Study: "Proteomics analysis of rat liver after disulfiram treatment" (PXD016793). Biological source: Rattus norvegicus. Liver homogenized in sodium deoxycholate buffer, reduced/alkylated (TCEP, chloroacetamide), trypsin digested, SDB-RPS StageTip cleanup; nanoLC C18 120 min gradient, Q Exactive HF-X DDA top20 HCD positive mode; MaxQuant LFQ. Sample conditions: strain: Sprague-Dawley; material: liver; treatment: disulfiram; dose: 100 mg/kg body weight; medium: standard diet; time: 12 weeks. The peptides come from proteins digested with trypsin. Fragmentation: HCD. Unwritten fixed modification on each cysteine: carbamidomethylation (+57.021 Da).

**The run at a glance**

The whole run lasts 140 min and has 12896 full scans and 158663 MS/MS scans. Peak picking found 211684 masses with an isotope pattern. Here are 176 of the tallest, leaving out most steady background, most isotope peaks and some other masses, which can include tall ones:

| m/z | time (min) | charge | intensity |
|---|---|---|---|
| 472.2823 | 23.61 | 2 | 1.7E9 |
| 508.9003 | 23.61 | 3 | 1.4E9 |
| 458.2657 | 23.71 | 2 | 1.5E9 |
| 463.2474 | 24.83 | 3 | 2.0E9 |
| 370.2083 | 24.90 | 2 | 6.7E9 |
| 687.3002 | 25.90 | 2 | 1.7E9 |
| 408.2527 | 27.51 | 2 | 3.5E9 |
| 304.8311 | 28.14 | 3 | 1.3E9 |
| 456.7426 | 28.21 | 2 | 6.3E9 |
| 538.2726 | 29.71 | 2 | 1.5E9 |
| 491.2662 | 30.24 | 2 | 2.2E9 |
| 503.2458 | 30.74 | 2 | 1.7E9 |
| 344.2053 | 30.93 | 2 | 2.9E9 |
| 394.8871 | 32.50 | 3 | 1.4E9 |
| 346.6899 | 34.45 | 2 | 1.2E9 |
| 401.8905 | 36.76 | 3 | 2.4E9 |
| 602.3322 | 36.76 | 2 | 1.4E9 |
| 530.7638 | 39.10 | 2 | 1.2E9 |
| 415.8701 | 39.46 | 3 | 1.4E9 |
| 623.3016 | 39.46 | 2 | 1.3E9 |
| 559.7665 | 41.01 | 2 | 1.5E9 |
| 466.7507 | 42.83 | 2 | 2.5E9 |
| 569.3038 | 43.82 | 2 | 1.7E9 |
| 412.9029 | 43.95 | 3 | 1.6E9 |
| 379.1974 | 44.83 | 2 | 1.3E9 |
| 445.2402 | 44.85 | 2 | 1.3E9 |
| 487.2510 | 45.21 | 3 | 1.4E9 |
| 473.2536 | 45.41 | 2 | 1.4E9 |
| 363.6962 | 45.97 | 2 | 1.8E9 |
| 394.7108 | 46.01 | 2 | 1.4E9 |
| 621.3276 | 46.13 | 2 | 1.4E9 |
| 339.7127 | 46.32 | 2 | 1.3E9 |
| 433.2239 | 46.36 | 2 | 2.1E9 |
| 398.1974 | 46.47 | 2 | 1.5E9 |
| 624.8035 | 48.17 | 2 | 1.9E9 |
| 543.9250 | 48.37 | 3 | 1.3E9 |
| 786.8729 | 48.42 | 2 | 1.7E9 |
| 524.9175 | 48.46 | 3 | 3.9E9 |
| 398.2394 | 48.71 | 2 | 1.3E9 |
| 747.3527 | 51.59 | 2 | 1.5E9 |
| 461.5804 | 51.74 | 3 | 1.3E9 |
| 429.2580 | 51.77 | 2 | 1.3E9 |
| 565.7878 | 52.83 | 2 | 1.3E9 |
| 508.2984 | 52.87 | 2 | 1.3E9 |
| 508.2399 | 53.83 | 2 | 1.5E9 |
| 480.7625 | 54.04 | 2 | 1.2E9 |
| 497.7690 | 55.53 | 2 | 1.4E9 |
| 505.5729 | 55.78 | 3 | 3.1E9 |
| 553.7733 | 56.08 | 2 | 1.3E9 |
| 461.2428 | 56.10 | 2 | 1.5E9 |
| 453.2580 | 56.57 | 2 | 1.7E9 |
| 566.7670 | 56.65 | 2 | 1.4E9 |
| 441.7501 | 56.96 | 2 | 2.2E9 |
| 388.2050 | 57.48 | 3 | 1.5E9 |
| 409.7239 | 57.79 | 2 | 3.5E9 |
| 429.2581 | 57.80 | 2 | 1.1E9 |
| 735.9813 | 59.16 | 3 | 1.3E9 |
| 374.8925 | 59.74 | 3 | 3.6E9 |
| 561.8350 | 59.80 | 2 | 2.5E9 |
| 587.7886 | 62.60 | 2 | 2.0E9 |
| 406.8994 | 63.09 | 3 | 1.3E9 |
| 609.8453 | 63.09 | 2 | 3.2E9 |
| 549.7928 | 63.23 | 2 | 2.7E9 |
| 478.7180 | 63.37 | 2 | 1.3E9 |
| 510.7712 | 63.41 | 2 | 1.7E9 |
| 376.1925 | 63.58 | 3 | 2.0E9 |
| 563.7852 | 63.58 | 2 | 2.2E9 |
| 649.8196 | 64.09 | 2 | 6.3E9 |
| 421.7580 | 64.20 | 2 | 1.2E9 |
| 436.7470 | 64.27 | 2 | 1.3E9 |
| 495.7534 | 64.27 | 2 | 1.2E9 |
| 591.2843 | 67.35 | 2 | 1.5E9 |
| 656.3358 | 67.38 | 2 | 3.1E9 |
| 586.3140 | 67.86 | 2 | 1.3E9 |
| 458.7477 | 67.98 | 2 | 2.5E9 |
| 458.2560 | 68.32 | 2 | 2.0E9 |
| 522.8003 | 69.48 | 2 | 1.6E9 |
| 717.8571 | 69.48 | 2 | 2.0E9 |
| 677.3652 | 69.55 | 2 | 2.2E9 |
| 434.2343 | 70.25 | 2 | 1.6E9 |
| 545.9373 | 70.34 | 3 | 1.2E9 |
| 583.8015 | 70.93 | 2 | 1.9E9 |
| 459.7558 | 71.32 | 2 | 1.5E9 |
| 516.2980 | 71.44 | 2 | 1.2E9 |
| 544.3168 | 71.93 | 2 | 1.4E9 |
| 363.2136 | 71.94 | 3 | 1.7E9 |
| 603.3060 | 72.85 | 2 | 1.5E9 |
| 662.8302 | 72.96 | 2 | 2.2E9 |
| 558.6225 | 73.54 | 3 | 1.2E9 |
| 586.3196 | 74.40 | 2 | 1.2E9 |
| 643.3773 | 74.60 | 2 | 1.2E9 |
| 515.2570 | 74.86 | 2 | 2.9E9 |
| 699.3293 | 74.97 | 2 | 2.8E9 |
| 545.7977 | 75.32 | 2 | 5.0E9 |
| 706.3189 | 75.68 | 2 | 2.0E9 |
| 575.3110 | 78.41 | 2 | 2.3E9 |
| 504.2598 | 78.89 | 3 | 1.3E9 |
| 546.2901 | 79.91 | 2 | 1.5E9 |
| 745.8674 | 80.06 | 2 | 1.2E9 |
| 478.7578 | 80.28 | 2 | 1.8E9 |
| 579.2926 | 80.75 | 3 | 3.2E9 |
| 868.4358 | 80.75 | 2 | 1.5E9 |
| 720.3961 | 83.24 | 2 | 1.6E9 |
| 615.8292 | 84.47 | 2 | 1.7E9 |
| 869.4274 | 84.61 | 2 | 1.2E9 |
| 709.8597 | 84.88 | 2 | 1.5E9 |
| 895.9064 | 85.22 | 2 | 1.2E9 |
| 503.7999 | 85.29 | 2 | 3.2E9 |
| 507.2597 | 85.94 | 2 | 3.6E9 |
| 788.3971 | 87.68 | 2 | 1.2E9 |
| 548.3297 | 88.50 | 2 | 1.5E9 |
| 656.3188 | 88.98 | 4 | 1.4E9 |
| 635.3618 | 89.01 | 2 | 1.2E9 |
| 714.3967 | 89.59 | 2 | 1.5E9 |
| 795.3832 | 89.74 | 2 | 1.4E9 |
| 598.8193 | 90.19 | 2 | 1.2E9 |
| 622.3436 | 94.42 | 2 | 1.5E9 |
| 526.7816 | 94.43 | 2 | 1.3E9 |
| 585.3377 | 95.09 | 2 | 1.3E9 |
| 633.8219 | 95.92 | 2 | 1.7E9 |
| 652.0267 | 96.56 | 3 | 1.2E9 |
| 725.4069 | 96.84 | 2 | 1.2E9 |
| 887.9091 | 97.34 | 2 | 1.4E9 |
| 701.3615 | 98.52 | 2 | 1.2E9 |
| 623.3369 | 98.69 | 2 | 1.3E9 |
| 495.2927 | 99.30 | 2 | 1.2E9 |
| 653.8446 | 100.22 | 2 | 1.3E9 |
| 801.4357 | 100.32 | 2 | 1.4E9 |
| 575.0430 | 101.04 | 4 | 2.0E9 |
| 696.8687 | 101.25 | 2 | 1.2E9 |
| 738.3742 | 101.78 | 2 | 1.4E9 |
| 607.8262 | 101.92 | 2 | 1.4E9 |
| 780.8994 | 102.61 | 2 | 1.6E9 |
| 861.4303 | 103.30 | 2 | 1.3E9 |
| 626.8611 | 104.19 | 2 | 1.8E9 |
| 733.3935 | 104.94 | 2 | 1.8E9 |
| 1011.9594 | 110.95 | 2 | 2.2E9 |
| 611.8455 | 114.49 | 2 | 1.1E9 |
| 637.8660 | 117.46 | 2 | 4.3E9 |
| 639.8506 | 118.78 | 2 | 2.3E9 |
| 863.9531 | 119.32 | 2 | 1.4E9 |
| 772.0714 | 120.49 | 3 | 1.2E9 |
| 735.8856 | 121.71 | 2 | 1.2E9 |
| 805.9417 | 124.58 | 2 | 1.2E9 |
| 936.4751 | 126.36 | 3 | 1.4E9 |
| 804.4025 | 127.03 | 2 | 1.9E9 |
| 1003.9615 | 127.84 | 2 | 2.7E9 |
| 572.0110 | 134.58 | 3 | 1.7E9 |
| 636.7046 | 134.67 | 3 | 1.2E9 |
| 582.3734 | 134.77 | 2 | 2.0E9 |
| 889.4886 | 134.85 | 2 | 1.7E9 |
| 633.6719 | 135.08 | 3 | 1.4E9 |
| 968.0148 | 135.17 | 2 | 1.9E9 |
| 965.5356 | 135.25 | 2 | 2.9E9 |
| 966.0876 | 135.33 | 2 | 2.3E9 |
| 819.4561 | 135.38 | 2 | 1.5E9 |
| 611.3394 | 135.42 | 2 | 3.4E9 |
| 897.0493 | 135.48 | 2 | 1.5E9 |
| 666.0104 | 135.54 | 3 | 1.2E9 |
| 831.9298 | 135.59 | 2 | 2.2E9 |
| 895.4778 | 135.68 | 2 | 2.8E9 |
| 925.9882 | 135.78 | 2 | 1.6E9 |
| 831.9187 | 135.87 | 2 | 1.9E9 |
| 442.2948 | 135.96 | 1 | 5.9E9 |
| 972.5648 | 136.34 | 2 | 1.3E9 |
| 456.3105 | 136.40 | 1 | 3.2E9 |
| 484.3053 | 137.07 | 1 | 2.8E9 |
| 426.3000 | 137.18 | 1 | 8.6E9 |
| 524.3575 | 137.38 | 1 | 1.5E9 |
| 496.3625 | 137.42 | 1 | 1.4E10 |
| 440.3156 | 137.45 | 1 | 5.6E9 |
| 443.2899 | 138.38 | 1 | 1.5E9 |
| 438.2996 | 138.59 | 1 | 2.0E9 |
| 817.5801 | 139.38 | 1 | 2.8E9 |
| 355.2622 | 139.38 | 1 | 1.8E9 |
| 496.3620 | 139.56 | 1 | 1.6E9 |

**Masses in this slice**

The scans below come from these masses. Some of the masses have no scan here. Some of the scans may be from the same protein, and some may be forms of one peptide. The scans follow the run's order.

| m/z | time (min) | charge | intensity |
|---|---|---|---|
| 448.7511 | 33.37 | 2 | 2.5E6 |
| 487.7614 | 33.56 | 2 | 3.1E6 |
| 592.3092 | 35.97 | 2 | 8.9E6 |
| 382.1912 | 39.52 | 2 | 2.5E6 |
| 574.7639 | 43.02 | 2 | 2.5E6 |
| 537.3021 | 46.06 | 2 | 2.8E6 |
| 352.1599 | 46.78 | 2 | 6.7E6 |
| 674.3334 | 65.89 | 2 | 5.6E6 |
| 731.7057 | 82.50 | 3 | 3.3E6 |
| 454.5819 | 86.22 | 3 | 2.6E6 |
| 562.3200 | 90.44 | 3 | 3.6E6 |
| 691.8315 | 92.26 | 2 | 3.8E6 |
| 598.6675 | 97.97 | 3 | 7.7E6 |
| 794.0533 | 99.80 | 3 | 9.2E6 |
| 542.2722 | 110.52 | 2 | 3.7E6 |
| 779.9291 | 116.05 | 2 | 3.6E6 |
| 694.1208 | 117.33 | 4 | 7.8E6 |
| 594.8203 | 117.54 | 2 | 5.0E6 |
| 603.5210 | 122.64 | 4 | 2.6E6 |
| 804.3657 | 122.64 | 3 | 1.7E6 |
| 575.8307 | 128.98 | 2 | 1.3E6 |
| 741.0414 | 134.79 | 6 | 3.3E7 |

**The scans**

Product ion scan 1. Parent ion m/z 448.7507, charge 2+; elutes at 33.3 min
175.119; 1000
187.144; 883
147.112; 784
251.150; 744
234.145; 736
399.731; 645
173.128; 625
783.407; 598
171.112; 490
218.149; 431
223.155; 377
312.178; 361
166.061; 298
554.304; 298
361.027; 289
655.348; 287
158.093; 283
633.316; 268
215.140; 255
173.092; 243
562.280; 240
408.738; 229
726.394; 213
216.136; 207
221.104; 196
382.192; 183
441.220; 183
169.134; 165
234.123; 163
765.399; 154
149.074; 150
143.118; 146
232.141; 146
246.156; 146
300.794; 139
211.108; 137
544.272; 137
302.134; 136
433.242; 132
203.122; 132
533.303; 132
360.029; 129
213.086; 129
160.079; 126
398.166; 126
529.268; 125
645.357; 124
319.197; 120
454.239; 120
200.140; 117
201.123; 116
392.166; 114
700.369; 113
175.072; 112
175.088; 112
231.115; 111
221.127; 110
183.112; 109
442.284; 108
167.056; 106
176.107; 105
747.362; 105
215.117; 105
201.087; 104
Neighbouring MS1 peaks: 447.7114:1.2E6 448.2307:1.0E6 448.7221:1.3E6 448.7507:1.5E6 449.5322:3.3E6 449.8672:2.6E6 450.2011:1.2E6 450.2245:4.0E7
Peak labels: y1 at 175.119, y2 at 312.178, y3 at 441.220, y4 at 554.304, y5 at 655.348, y6 at 726.394, y7 at 783.407, b2 at 171.112, y1-NH3 at 158.093, y7-H2O at 765.399, a2 at 143.118
Proposed sequence: LGATLEHR
Assignment confidence: confident
Source protein: Thiamine-triphosphatase (Thtpa, Q8CGV7)

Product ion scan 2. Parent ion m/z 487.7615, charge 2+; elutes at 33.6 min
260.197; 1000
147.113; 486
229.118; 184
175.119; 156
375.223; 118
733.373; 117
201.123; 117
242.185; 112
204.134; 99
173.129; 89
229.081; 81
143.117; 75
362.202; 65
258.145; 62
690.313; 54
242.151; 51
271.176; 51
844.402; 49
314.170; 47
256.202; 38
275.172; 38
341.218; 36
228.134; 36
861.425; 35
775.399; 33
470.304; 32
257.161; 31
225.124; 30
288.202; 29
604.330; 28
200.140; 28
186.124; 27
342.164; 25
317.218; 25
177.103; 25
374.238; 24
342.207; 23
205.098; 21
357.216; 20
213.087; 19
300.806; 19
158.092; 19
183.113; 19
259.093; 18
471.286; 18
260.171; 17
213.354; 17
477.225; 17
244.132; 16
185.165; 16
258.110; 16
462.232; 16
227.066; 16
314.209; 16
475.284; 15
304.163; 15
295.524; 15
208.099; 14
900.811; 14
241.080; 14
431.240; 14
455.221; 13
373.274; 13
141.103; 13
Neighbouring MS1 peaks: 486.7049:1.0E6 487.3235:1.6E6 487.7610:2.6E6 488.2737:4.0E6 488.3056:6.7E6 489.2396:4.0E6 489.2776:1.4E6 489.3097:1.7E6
Peak labels: y1 at 147.113, y2 at 275.172, y3 at 362.202, y4 at 475.284, y5 at 604.330, y6 at 733.373, y7 at 861.425, b2 at 242.151, y2-H2O at 257.161, y2-NH3 at 258.145, y7-NH3 at 844.402, b2-NH3 at 225.124
Proposed sequence: IQEEISQK
Assignment confidence: probable
Source protein: Palmdelphin (Palmd, Q4KM62)

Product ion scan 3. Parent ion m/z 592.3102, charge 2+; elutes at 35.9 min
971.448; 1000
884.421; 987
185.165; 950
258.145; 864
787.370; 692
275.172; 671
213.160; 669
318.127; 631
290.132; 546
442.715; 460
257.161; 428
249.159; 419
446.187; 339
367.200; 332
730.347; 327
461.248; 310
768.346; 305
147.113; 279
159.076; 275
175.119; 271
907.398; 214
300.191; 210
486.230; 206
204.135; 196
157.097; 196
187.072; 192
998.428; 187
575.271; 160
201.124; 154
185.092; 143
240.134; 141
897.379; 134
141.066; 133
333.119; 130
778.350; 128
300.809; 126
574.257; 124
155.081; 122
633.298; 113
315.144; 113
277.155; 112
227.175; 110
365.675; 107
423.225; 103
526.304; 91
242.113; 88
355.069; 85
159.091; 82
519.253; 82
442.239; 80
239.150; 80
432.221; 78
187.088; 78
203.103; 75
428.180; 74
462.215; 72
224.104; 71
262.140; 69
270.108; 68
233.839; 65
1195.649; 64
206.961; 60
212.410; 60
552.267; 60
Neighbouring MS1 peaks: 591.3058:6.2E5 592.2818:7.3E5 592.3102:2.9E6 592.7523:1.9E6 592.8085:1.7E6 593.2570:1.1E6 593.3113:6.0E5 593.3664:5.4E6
Peak labels: y1 at 175.119, y3 at 432.221, y4 at 519.253, y5 at 633.298, y6 at 730.347, y6++ at 365.675, y7 at 787.370, y8 at 884.421, y8++ at 442.715, y9 at 971.448, y9++ at 486.230, b2 at 213.160, b3 at 300.191, a2 at 185.165, int SPG-H2O at 224.104, int SPG at 242.113
Proposed sequence: VISPGPNSQER
Assignment confidence: confident
Source protein: Palmdelphin (Palmd, Q4KM62)
Another precursor seems to contribute: GETESEEFEK/2 at m/z 592.75, with y1 at 147.113, b2 at 187.072, y3 at 423.225, y4 at 552.267, y7 at 897.379, y8 at 998.428

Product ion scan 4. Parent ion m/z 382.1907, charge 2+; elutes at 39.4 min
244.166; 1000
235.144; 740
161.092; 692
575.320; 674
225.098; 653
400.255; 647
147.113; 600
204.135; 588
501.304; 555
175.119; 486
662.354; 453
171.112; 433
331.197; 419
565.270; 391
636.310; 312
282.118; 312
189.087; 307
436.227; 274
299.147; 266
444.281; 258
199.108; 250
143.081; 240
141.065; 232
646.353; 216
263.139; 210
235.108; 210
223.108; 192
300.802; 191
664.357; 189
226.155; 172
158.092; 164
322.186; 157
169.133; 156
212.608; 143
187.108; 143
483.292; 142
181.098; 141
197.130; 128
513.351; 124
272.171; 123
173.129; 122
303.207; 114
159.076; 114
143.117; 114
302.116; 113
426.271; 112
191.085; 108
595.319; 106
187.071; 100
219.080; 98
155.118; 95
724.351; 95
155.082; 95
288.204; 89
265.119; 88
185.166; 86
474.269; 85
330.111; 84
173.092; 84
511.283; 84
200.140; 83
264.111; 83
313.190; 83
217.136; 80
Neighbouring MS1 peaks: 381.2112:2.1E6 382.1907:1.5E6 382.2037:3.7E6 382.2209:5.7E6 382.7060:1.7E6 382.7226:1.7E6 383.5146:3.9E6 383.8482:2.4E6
Peak labels: no assignments
Proposed sequence: no reliable match

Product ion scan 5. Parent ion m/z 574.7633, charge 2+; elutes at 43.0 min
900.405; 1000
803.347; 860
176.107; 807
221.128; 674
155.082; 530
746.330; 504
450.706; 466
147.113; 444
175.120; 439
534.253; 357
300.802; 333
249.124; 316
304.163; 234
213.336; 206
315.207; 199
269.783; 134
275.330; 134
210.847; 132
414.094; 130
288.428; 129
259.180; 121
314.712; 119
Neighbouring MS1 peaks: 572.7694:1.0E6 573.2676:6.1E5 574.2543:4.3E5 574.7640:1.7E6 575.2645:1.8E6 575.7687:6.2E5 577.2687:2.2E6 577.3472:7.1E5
Peak labels: y1 at 175.120, y2 at 304.163, y4 at 534.253, y6 at 746.330, y7 at 803.347, y8 at 900.405, y8++ at 450.706, b2 at 249.124, a2 at 221.128, int PG at 155.082
Proposed sequence: FTPGPDTEER
Assignment confidence: confident
Source protein: Thiamine-triphosphatase (Thtpa, Q8CGV7)

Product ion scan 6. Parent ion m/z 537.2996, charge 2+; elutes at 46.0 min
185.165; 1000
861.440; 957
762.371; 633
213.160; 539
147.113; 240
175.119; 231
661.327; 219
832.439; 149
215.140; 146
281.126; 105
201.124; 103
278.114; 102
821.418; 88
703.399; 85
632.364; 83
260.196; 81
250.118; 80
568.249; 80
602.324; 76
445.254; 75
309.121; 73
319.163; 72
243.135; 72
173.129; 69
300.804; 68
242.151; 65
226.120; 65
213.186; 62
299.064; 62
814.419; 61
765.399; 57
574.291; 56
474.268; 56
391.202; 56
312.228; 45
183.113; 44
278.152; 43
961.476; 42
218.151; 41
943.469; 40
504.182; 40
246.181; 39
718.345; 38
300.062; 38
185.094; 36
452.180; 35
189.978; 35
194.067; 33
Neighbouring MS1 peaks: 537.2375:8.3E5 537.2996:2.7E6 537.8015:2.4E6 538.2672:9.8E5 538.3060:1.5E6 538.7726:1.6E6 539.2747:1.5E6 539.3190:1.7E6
Peak labels: y1 at 175.119, y4 at 445.254, y5 at 574.291, y6 at 661.327, y7 at 762.371, y8 at 861.440, b2 at 213.160, b3 at 312.228, a2 at 185.165, int VT-CO at 173.129, int VT-H2O at 183.113, int VT at 201.124
Proposed sequence: VIVTSENGVR
Assignment confidence: confident
Source protein: Tubulin tyrosine ligase like 12 (Ttll12, D4A1Q9)

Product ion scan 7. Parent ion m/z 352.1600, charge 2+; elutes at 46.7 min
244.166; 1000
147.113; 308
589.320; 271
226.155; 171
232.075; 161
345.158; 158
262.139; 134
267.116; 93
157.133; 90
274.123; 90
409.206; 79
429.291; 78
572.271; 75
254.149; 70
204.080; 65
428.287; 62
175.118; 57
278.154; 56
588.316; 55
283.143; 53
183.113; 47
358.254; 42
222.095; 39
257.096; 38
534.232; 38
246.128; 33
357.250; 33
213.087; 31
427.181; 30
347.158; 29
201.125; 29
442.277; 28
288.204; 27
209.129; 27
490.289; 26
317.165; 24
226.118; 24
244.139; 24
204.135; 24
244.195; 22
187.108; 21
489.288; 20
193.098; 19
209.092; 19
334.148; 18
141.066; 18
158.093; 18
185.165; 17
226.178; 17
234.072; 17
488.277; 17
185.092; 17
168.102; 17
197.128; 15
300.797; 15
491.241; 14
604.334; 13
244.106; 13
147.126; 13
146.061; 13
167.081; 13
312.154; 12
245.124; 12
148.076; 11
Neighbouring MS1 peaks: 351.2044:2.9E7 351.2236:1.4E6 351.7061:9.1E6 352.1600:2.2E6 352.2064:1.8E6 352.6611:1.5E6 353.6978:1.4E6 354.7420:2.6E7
Peak labels: no assignments
Proposed sequence: no peptide assigned

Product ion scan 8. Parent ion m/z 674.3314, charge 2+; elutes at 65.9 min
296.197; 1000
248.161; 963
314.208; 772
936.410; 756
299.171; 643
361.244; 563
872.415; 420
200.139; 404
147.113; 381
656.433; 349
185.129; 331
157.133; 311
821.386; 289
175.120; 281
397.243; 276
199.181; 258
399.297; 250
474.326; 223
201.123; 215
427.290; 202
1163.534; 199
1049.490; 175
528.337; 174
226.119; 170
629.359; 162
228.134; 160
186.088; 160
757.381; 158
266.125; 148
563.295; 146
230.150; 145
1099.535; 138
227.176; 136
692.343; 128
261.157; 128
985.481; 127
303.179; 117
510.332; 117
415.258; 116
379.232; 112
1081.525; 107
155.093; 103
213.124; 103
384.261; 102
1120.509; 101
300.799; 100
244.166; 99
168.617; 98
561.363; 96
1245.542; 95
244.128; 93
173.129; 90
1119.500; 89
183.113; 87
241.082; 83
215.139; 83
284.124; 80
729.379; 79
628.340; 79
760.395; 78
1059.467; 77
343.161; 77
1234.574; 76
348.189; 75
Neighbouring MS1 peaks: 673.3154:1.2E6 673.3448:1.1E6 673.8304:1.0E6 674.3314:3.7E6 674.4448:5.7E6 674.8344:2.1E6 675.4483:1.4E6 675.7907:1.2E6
Peak labels: y1 at 175.120, y2 at 303.179, y4 at 563.295, y5 at 692.343, y6 at 821.386, y7 at 936.410, y8 at 1049.490, y9 at 1163.534, y10 at 1234.574, b2 at 185.129, b3 at 299.171, y5-CH4SO at 628.340, y6-CH4SO at 757.381, y7-CH4SO at 872.415, y9-CH4SO at 1099.535, a2 at 157.133, int NID at 343.161
Proposed sequence: LANIDEEM[Oxidation]LQR
Assignment confidence: confident
Source protein: Arginine--tRNA ligase, cytoplasmic (Rars1, P40329)

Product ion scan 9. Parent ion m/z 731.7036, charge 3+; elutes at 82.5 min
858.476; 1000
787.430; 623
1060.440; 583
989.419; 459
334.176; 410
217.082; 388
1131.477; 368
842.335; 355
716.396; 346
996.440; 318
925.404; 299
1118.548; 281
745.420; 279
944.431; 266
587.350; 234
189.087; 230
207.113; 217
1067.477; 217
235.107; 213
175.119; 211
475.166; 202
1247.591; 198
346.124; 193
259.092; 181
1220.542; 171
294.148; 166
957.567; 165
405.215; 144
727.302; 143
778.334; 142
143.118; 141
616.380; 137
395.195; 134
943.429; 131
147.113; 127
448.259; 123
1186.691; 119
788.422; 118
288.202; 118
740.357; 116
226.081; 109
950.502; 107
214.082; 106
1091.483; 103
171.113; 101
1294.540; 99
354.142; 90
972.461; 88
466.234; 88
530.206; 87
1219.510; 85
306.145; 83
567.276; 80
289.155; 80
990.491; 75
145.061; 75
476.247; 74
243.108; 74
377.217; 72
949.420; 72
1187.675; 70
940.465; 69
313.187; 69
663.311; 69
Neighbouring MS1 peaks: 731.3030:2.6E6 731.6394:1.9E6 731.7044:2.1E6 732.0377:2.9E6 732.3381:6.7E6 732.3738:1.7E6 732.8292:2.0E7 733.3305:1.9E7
Peak labels: y1 at 175.119, y2 at 288.202, y5 at 616.380, y6 at 745.420, y8 at 957.567, y10 at 1186.691, b2 at 243.108, b2-NH3 at 226.081, b3-NH3 at 354.142, b8-H2O at 989.419, b10-NH3 at 1219.510
Proposed sequence: QNQQDQHQTQVLEQSILR
Assignment confidence: probable
Source protein: Palmdelphin (Palmd, Q4KM62)

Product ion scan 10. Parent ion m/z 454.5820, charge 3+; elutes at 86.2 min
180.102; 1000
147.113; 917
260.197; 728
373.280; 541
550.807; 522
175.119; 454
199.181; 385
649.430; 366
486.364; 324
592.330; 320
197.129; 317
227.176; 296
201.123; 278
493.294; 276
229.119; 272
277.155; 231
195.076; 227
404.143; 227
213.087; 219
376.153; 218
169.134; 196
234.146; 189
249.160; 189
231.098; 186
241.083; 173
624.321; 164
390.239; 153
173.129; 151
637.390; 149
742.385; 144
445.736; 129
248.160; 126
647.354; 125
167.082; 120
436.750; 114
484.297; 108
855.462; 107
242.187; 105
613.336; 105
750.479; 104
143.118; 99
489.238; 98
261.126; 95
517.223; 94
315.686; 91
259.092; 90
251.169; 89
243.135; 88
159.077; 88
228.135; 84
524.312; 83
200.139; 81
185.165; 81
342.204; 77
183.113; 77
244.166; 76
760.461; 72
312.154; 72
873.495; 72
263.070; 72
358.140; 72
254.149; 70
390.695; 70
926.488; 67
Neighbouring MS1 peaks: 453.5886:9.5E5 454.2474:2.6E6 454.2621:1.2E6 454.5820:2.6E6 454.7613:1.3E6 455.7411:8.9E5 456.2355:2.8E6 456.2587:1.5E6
Peak labels: y1 at 175.119, y4++ at 251.169, y5++ at 315.686, y7++ at 436.750, y8++ at 493.294, y9++ at 550.807, y10++ at 624.321, b2 at 261.126, b3 at 376.153, b4 at 489.238, y4-NH3 at 484.297, y5-NH3 at 613.336, y6-NH3 at 742.385, y7-NH3 at 855.462, b2-CH4SO at 197.129, b3-CH4SO at 312.154, b3-H2O at 358.140, int DLL at 342.204
Proposed sequence: LM[Oxidation]DLLEEGLRR via the M+1 peak
Assignment confidence: confident
Source protein: Arginine--tRNA ligase, cytoplasmic (Rars1, P40329)

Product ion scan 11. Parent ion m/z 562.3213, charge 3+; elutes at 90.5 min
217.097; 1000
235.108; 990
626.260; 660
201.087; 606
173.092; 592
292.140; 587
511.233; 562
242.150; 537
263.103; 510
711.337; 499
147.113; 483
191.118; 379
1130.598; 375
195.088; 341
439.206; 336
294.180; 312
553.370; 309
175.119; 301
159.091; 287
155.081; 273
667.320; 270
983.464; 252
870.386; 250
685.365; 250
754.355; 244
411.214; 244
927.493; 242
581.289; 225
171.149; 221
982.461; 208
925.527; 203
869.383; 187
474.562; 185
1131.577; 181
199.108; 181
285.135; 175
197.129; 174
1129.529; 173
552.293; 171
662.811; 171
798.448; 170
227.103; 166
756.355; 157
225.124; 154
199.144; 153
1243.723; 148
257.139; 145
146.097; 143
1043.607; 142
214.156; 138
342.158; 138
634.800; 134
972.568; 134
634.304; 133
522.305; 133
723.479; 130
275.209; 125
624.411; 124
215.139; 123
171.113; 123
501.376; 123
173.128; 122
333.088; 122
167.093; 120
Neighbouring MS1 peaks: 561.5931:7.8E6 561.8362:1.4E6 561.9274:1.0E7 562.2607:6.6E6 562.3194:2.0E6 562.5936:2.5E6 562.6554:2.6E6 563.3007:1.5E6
Peak labels: y1 at 147.113, y2 at 275.209, y4 at 501.376, y8 at 972.568, y9 at 1043.607, y9++ at 522.305, y11 at 1243.723, b2 at 201.087, y14-H2O++ at 798.448, a2 at 173.092
Proposed sequence: AELQISANEEVILKK
Assignment confidence: confident
Source protein: Palmdelphin (Palmd, Q4KM62)

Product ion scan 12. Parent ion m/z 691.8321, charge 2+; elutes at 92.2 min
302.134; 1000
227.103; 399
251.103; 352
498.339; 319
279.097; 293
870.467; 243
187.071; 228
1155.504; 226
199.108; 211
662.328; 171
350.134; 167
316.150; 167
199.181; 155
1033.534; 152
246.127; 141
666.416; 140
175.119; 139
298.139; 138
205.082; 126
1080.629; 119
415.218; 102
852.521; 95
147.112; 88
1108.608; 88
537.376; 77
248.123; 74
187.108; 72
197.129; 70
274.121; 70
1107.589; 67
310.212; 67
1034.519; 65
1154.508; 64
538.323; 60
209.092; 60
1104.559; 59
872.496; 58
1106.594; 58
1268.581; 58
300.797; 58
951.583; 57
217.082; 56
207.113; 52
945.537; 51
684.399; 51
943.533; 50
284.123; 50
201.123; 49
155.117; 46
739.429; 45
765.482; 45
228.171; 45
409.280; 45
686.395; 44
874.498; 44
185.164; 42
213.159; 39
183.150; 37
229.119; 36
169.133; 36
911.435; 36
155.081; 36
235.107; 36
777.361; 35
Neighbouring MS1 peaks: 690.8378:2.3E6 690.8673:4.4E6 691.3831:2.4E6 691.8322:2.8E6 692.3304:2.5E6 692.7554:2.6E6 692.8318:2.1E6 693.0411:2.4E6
Peak labels: y1 at 175.119, y4 at 498.339, y6 at 684.399, y8 at 870.467, y9 at 1033.534, y10 at 1104.559, b2 at 279.097, b3 at 350.134, a2 at 251.103, int ADP at 284.123
Proposed sequence: DYAYGEADPLIR
Assignment confidence: confident
Source protein: Tubulin tyrosine ligase like 12 (Ttll12, D4A1Q9)

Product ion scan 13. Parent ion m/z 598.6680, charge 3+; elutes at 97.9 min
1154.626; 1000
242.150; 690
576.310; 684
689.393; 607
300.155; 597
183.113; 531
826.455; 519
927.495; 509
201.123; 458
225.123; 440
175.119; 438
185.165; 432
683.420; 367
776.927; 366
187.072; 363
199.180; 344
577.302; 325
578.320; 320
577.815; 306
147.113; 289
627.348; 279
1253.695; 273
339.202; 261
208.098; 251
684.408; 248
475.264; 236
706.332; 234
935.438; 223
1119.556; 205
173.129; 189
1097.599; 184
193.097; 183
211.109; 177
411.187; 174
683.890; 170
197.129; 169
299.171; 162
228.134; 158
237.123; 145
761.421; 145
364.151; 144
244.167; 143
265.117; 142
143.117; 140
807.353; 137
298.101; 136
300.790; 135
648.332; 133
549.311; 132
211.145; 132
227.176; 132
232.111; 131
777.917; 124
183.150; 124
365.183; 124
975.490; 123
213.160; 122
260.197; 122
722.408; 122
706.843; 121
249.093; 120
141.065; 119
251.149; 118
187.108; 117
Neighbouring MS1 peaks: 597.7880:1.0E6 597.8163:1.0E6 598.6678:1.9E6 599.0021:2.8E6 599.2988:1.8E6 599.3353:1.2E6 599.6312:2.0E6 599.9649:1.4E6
Peak labels: y1 at 175.119, y4 at 475.264, y5 at 576.310, y6 at 689.393, y7 at 826.455, y8 at 927.495, y10 at 1097.599, y10++ at 549.311, y11 at 1154.626, y11++ at 577.815, y12 at 1253.695, y12++ at 627.348, y13++ at 683.890, y15++ at 776.927, b2 at 242.150, b3 at 299.171, b2-NH3 at 225.123, b4-NH3 at 411.187, int LV-CO at 185.165, int GE at 187.072, int LV at 213.160, int GGL at 228.134, int HL at 251.149, int GEL at 300.155, y11++ 13C at 578.320
Proposed sequence: LQGELVGGLTHLTAQTR
Assignment confidence: confident
Source protein: Large ribosomal subunit protein uL10m (Mrpl10, P0C2C4)

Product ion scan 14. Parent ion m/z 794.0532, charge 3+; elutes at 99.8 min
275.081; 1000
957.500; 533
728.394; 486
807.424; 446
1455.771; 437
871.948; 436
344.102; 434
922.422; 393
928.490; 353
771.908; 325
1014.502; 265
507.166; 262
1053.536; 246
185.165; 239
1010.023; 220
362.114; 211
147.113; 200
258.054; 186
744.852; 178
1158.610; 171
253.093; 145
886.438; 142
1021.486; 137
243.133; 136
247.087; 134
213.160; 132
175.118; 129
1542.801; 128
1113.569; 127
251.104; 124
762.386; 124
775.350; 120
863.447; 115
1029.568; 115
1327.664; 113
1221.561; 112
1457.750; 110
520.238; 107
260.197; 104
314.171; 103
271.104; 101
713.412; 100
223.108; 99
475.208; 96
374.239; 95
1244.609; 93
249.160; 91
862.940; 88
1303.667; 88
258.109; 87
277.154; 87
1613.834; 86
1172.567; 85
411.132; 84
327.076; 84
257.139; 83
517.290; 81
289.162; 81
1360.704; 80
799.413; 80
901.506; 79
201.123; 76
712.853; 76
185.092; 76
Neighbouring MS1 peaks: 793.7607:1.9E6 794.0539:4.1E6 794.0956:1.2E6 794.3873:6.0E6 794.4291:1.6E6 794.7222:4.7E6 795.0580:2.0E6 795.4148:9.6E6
Peak labels: y1 at 147.113, y2 at 260.197, y3 at 374.239, y7 at 901.506, y8 at 1029.568, y9 at 1158.610, y12 at 1455.771, y12++ at 728.394, y13 at 1542.801, y13++ at 771.908, y14 at 1613.834, y14++ at 807.424, y15++ at 871.948, y16++ at 928.490, y17++ at 1010.023, y18++ at 1053.536, b2 at 275.081, b3 at 362.114, y15-H2O++ at 862.940, b2-NH3 at 258.054, b3-H2O at 344.102, b4-H2O at 507.166, a2 at 247.087, int SP at 185.092, int SL at 201.123, int SY-CO at 223.108, int LE at 243.133, int YL-CO at 249.160, int SY at 251.104, int EQ at 258.109, int YL at 277.154, int LEA at 314.171, int CSY at 411.132, y15-H2O++ 13C at 863.447
Proposed sequence: NCSYLEASPSLEQLREENLK
Assignment confidence: confident
Source protein: Arginine--tRNA ligase, cytoplasmic (Rars1, P40329)

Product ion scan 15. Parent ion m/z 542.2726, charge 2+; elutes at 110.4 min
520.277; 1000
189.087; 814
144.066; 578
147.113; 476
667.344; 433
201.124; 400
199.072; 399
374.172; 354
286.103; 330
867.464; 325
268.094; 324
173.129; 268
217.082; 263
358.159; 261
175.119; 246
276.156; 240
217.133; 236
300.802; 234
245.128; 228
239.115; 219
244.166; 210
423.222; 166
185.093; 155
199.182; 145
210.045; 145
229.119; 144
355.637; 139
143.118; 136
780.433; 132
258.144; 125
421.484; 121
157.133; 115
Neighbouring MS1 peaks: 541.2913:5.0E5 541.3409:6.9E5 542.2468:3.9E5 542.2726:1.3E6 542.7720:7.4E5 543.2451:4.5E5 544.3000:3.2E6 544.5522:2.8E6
Peak labels: y1 at 147.113, y2 at 276.156, y3 at 423.222, y4 at 520.277, y5 at 667.344, y6 at 780.433, y7 at 867.464, b2 at 217.082, y2-H2O at 258.144, b2-H2O at 199.072, b3-H2O at 286.103, a2 at 189.087, int SL-CO at 173.129, int SL at 201.124, int FP-CO at 217.133, int FP at 245.128, int PFE at 374.172
Proposed sequence: DTSLFPFEK
Assignment confidence: confident
Source protein: Large ribosomal subunit protein mL40 (Mrpl40, P83565)

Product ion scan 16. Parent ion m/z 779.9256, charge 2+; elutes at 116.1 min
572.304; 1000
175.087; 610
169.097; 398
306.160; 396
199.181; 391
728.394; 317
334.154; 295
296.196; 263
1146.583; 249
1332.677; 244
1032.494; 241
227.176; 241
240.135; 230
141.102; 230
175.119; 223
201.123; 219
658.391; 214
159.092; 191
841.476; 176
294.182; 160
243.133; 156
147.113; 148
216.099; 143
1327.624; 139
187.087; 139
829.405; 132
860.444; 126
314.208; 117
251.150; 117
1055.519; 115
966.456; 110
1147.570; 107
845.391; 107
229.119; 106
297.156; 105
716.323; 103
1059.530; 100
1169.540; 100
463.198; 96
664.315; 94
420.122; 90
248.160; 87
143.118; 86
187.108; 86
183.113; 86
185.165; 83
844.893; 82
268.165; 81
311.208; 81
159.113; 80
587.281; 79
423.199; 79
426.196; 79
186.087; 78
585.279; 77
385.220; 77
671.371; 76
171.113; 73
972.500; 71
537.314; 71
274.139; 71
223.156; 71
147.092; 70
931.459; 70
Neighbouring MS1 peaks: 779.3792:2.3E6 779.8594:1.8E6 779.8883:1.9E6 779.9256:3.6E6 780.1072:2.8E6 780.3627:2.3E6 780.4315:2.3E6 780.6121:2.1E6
Peak labels: y1 at 147.113, y5 at 572.304, y6 at 671.371, y7 at 728.394, y8 at 841.476, y11 at 1146.583, y13 at 1332.677, b2 at 227.176, b3 at 314.208, b3-H2O at 296.196, a2 at 199.181, int VPA at 268.165, int SVS at 274.139, int PAQ at 297.156, int PAQE at 426.196
Proposed sequence: IISVSSMLGVPAQEK
Assignment confidence: probable
Source protein: Thiamine-triphosphatase (Thtpa, Q8CGV7)
Another precursor seems to contribute: FWEVISDEHGIDPTGTYHGDSDLQLER/4 at m/z 779.86, with y1 at 175.119, b2 at 334.154, b3 at 463.198, y5 at 658.391, y7 at 860.444, y9 at 1032.494

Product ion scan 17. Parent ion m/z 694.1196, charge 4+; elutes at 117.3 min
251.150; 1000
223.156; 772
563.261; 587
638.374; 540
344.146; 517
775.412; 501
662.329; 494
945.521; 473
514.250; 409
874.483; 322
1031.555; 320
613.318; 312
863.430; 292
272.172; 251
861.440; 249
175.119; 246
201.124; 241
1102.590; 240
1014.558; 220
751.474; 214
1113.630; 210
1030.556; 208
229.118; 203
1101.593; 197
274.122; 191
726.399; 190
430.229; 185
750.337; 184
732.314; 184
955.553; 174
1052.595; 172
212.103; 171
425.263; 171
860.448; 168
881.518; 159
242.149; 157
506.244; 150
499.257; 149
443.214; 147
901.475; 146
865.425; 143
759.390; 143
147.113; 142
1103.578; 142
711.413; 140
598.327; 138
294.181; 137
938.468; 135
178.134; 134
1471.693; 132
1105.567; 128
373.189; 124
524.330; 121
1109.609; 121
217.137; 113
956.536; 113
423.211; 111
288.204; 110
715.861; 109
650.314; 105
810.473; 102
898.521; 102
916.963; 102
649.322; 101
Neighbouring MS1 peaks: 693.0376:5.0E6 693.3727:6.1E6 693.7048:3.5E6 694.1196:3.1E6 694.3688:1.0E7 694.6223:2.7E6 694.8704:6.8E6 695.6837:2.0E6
Peak labels: y1 at 175.119, y2 at 288.204, y3 at 425.263, y4 at 524.330, y5 at 638.374, y7 at 898.521, y8 at 955.553, y9 at 1052.595, y10 at 1109.609, y16+++ at 598.327, b2 at 251.150, b15++ at 861.440, b17++ at 938.468, a2 at 223.156, int GPG at 212.103, int IAG at 242.149
Proposed sequence: HLPNNEYIDRVEIAGPGFINVHLR
Assignment confidence: probable
Source protein: Arginine--tRNA ligase, cytoplasmic (Rars1, P40329)
Another precursor seems to contribute: DLDVAVLVGSM[Oxidation]PR/2 at m/z 694.37, with b2 at 229.118, y2 at 272.172, b3 at 344.146, b4 at 443.214, b5 at 514.250, y5 at 563.261, b6 at 613.318, y6 at 662.329, b7 at 726.399, y7 at 775.412, y8 at 874.483, y9 at 945.521

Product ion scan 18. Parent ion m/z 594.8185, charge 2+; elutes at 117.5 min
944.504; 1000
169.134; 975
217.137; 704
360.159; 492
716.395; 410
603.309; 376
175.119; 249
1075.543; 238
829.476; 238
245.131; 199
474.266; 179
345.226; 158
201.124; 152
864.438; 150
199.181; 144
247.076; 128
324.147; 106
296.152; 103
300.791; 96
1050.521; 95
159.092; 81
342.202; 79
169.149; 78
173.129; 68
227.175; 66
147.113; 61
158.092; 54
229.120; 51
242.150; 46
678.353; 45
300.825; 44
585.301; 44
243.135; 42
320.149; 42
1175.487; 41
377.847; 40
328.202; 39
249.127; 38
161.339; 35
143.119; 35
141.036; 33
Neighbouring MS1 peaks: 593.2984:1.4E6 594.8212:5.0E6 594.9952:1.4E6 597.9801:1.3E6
Peak labels: y1 at 175.119, y3 at 345.226, y4 at 474.266, y5 at 603.309, y6 at 716.395, y7 at 829.476, y8 at 944.504, y9 at 1075.543, b2 at 245.131, b3 at 360.159, y1-NH3 at 158.092, y5-H2O at 585.301, a2 at 217.137, int LL-CO at 199.181, int DL-CO at 201.124, int LL at 227.175, int DL at 229.120, int LE at 243.135, int MD at 247.076, int DLL at 342.202
Proposed sequence: LMDLLEEGLR
Assignment confidence: confident
Source protein: Arginine--tRNA ligase, cytoplasmic (Rars1, P40329)

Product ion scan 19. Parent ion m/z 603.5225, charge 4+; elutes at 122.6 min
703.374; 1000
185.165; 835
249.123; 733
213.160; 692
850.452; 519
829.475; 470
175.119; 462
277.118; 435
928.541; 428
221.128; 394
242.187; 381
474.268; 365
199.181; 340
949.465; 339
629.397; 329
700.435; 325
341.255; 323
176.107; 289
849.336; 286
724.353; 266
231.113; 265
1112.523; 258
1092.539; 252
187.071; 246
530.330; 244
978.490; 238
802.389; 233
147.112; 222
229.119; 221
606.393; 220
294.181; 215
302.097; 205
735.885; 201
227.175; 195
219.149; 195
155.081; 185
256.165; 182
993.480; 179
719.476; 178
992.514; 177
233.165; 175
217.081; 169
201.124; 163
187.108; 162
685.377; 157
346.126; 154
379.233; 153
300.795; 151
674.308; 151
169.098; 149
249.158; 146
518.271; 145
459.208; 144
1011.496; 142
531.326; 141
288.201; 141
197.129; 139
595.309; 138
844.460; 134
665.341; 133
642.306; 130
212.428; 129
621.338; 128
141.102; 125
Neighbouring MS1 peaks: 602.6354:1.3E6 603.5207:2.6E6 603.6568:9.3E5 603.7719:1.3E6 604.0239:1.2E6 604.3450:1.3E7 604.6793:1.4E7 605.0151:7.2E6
Peak labels: y1 at 147.112, y2 at 294.181, y4 at 518.271, y5 at 665.341, y6 at 802.389, y7 at 949.465, y8 at 1112.523, b2 at 249.123, b2-H2O at 231.113, a2 at 221.128
Proposed sequence: FTFTDSEADADVYFHFSHFK
Assignment confidence: probable
Source protein: Tubulin tyrosine ligase like 12 (Ttll12, D4A1Q9)
Another precursor seems to contribute: EFVEAVLELR/2 at m/z 602.83, with y1 at 175.119, b2 at 277.118, y2 at 288.201, y4 at 530.330, y5 at 629.397, y6 at 700.435, y7 at 829.475, y8 at 928.541

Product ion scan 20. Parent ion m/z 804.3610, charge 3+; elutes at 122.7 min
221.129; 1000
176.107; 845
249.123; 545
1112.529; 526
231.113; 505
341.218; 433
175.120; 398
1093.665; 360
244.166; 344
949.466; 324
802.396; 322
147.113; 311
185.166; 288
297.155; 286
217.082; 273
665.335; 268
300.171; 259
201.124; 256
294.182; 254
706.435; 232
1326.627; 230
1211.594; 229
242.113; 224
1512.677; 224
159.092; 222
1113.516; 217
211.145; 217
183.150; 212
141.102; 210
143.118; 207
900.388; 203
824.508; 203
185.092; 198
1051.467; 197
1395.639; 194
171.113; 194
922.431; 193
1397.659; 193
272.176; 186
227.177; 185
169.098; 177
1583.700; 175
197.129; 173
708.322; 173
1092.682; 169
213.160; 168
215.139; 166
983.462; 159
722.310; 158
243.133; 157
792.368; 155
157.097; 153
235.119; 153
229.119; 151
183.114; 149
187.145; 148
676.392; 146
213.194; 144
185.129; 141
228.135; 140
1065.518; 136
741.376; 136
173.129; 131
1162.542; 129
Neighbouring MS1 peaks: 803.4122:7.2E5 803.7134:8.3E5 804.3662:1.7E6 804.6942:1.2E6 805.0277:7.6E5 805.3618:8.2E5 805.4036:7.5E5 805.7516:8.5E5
The same neutral mass as scan 19, at another charge and at about the same time. The peaks in common include that scan's b2, y1, y2, y5, y6, y7 and y8.
Peak labels: y1 at 147.113, y2 at 294.182, y5 at 665.335, y6 at 802.396, y7 at 949.466, y8 at 1112.529, y9 at 1211.594, y10 at 1326.627, y11 at 1397.659, y12 at 1512.677, y13 at 1583.700, y13++ at 792.368, y15++ at 900.388, b2 at 249.123, b2-H2O at 231.113, a2 at 221.129
Proposed sequence: FTFTDSEADADVYFHFSHFK
Assignment confidence: confident
Source protein: Tubulin tyrosine ligase like 12 (Ttll12, D4A1Q9)

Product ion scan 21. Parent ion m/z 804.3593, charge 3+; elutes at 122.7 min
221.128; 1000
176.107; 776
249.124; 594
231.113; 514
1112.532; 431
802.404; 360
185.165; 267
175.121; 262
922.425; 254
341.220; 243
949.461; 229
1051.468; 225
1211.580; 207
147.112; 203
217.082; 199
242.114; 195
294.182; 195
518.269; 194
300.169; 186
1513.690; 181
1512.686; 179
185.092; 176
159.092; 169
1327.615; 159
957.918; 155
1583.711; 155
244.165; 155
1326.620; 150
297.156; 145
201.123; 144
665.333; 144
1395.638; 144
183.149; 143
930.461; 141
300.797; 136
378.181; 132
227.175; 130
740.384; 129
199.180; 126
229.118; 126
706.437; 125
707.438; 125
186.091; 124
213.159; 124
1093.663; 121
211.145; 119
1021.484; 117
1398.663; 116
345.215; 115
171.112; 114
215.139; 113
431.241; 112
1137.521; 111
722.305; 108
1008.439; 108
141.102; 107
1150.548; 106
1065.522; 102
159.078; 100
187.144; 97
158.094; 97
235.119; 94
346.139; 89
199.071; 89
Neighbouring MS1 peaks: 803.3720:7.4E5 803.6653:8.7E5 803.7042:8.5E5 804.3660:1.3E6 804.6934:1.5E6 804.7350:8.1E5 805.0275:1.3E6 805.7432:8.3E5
Same neutral mass as scan 19, in a different charge state and at about the same time. The peaks in common include that scan's b2, y1, y2, y4, y5, y6, y7 and y8.
Peak labels: y1 at 147.112, y2 at 294.182, y3 at 431.241, y4 at 518.269, y5 at 665.333, y6 at 802.404, y7 at 949.461, y8 at 1112.532, y9 at 1211.580, y10 at 1326.620, y12 at 1512.686, y13 at 1583.711, y16++ at 957.918, y17++ at 1008.439, b2 at 249.124, b2-H2O at 231.113, b3-H2O at 378.181, a2 at 221.128, int TD-H2O at 199.071, int TD at 217.082, y10 13C at 1327.615, y12 13C at 1513.690
Proposed sequence: FTFTDSEADADVYFHFSHFK
Assignment confidence: confident
Source protein: Tubulin tyrosine ligase like 12 (Ttll12, D4A1Q9)

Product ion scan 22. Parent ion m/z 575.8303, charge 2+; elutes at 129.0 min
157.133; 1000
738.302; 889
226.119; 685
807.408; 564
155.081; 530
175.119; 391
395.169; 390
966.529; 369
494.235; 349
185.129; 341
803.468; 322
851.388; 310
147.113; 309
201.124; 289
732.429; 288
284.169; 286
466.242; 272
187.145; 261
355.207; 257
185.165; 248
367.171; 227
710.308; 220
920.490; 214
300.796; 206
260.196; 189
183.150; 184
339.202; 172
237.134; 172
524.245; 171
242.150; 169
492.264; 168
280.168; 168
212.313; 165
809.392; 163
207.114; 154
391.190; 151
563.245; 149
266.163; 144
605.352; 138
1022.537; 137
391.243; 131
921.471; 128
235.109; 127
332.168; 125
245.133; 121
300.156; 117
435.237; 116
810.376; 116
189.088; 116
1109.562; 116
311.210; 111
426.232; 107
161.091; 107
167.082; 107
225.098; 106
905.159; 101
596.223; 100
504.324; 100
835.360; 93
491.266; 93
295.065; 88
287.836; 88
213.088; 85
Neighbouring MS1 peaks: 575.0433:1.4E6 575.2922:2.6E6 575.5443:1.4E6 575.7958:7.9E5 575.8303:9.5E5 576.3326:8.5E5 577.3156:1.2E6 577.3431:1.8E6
Peak labels: y1 at 147.113, y2 at 260.196, y3 at 391.243, y4 at 504.324, y6 at 732.429, y7 at 803.468, y8 at 966.529, b2 at 185.129, a2 at 157.133, int AID at 300.156
Proposed sequence: AIYAIDLMLK
Assignment confidence: confident
Source protein: Tubulin tyrosine ligase like 12 (Ttll12, D4A1Q9)
Another precursor seems to contribute: AADHVEDLPGALSTLSDLHAHK/4 at m/z 575.04, with y3 at 355.207, b4 at 395.169, y4 at 492.264, b5 at 494.235, y5 at 605.352, b7 at 738.302, y7 at 807.408, b8 at 851.388, y8 at 920.490

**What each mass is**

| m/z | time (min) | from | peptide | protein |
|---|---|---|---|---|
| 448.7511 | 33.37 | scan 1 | LGATLEHR | Thtpa |
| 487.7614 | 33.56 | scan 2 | IQEEISQK | Palmd |
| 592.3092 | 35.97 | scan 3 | VISPGPNSQER | Palmd |
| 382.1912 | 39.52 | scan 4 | no label | - |
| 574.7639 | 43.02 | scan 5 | FTPGPDTEER | Thtpa |
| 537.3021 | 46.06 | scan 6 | VIVTSENGVR | Ttll12 |
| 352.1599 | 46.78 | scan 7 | no label | - |
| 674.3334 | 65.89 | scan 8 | LANIDEEM[Oxidation]LQR | Rars1 |
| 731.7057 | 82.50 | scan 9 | QNQQDQHQTQVLEQSILR | Palmd |
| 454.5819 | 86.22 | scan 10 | LM[Oxidation]DLLEEGLRR via the M+1 peak | Rars1 |
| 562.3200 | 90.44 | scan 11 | AELQISANEEVILKK | Palmd |
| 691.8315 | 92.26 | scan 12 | DYAYGEADPLIR | Ttll12 |
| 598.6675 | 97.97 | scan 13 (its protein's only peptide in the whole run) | LQGELVGGLTHLTAQTR | Mrpl10 (rests on one peptide) |
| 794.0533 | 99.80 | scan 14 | NCSYLEASPSLEQLREENLK | Rars1 |
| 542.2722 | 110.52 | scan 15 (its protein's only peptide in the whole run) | DTSLFPFEK | Mrpl40 (rests on one peptide) |
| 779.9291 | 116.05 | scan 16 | IISVSSMLGVPAQEK | Thtpa |
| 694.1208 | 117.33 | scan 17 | HLPNNEYIDRVEIAGPGFINVHLR | Rars1 |
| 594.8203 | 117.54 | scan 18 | LMDLLEEGLR | Rars1 |
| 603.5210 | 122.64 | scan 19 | FTFTDSEADADVYFHFSHFK | Ttll12 |
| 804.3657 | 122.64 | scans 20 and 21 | FTFTDSEADADVYFHFSHFK | Ttll12 |
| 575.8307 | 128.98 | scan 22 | AIYAIDLMLK | Ttll12 |
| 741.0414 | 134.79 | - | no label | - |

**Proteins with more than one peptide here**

- Scans 1, 5 and 16: 3 peptides of Thiamine-triphosphatase (Thtpa, Q8CGV7). These scans cover residues 12-21, 25-32 and 175-189 of its 224 residues.
- Scans 2, 3, 9 and 11: 4 peptides of Palmdelphin (Palmd, Q4KM62). These scans cover residues 20-27, 67-84, 95-109 and 276-286 of its 551 residues.
- Scans 6, 12, 19, 20, 21 and 22: 4 peptides of Tubulin tyrosine ligase like 12 (Ttll12, D4A1Q9). These scans cover residues 145-154, 285-296, 367-386 and 623-632 of its 688 residues.
- Scans 8, 10, 14, 17 and 18: 5 peptides of Arginine--tRNA ligase, cytoplasmic (Rars1, P40329). These scans cover residues 31-50, 144-167, 462-472 and 547-557 of its 660 residues.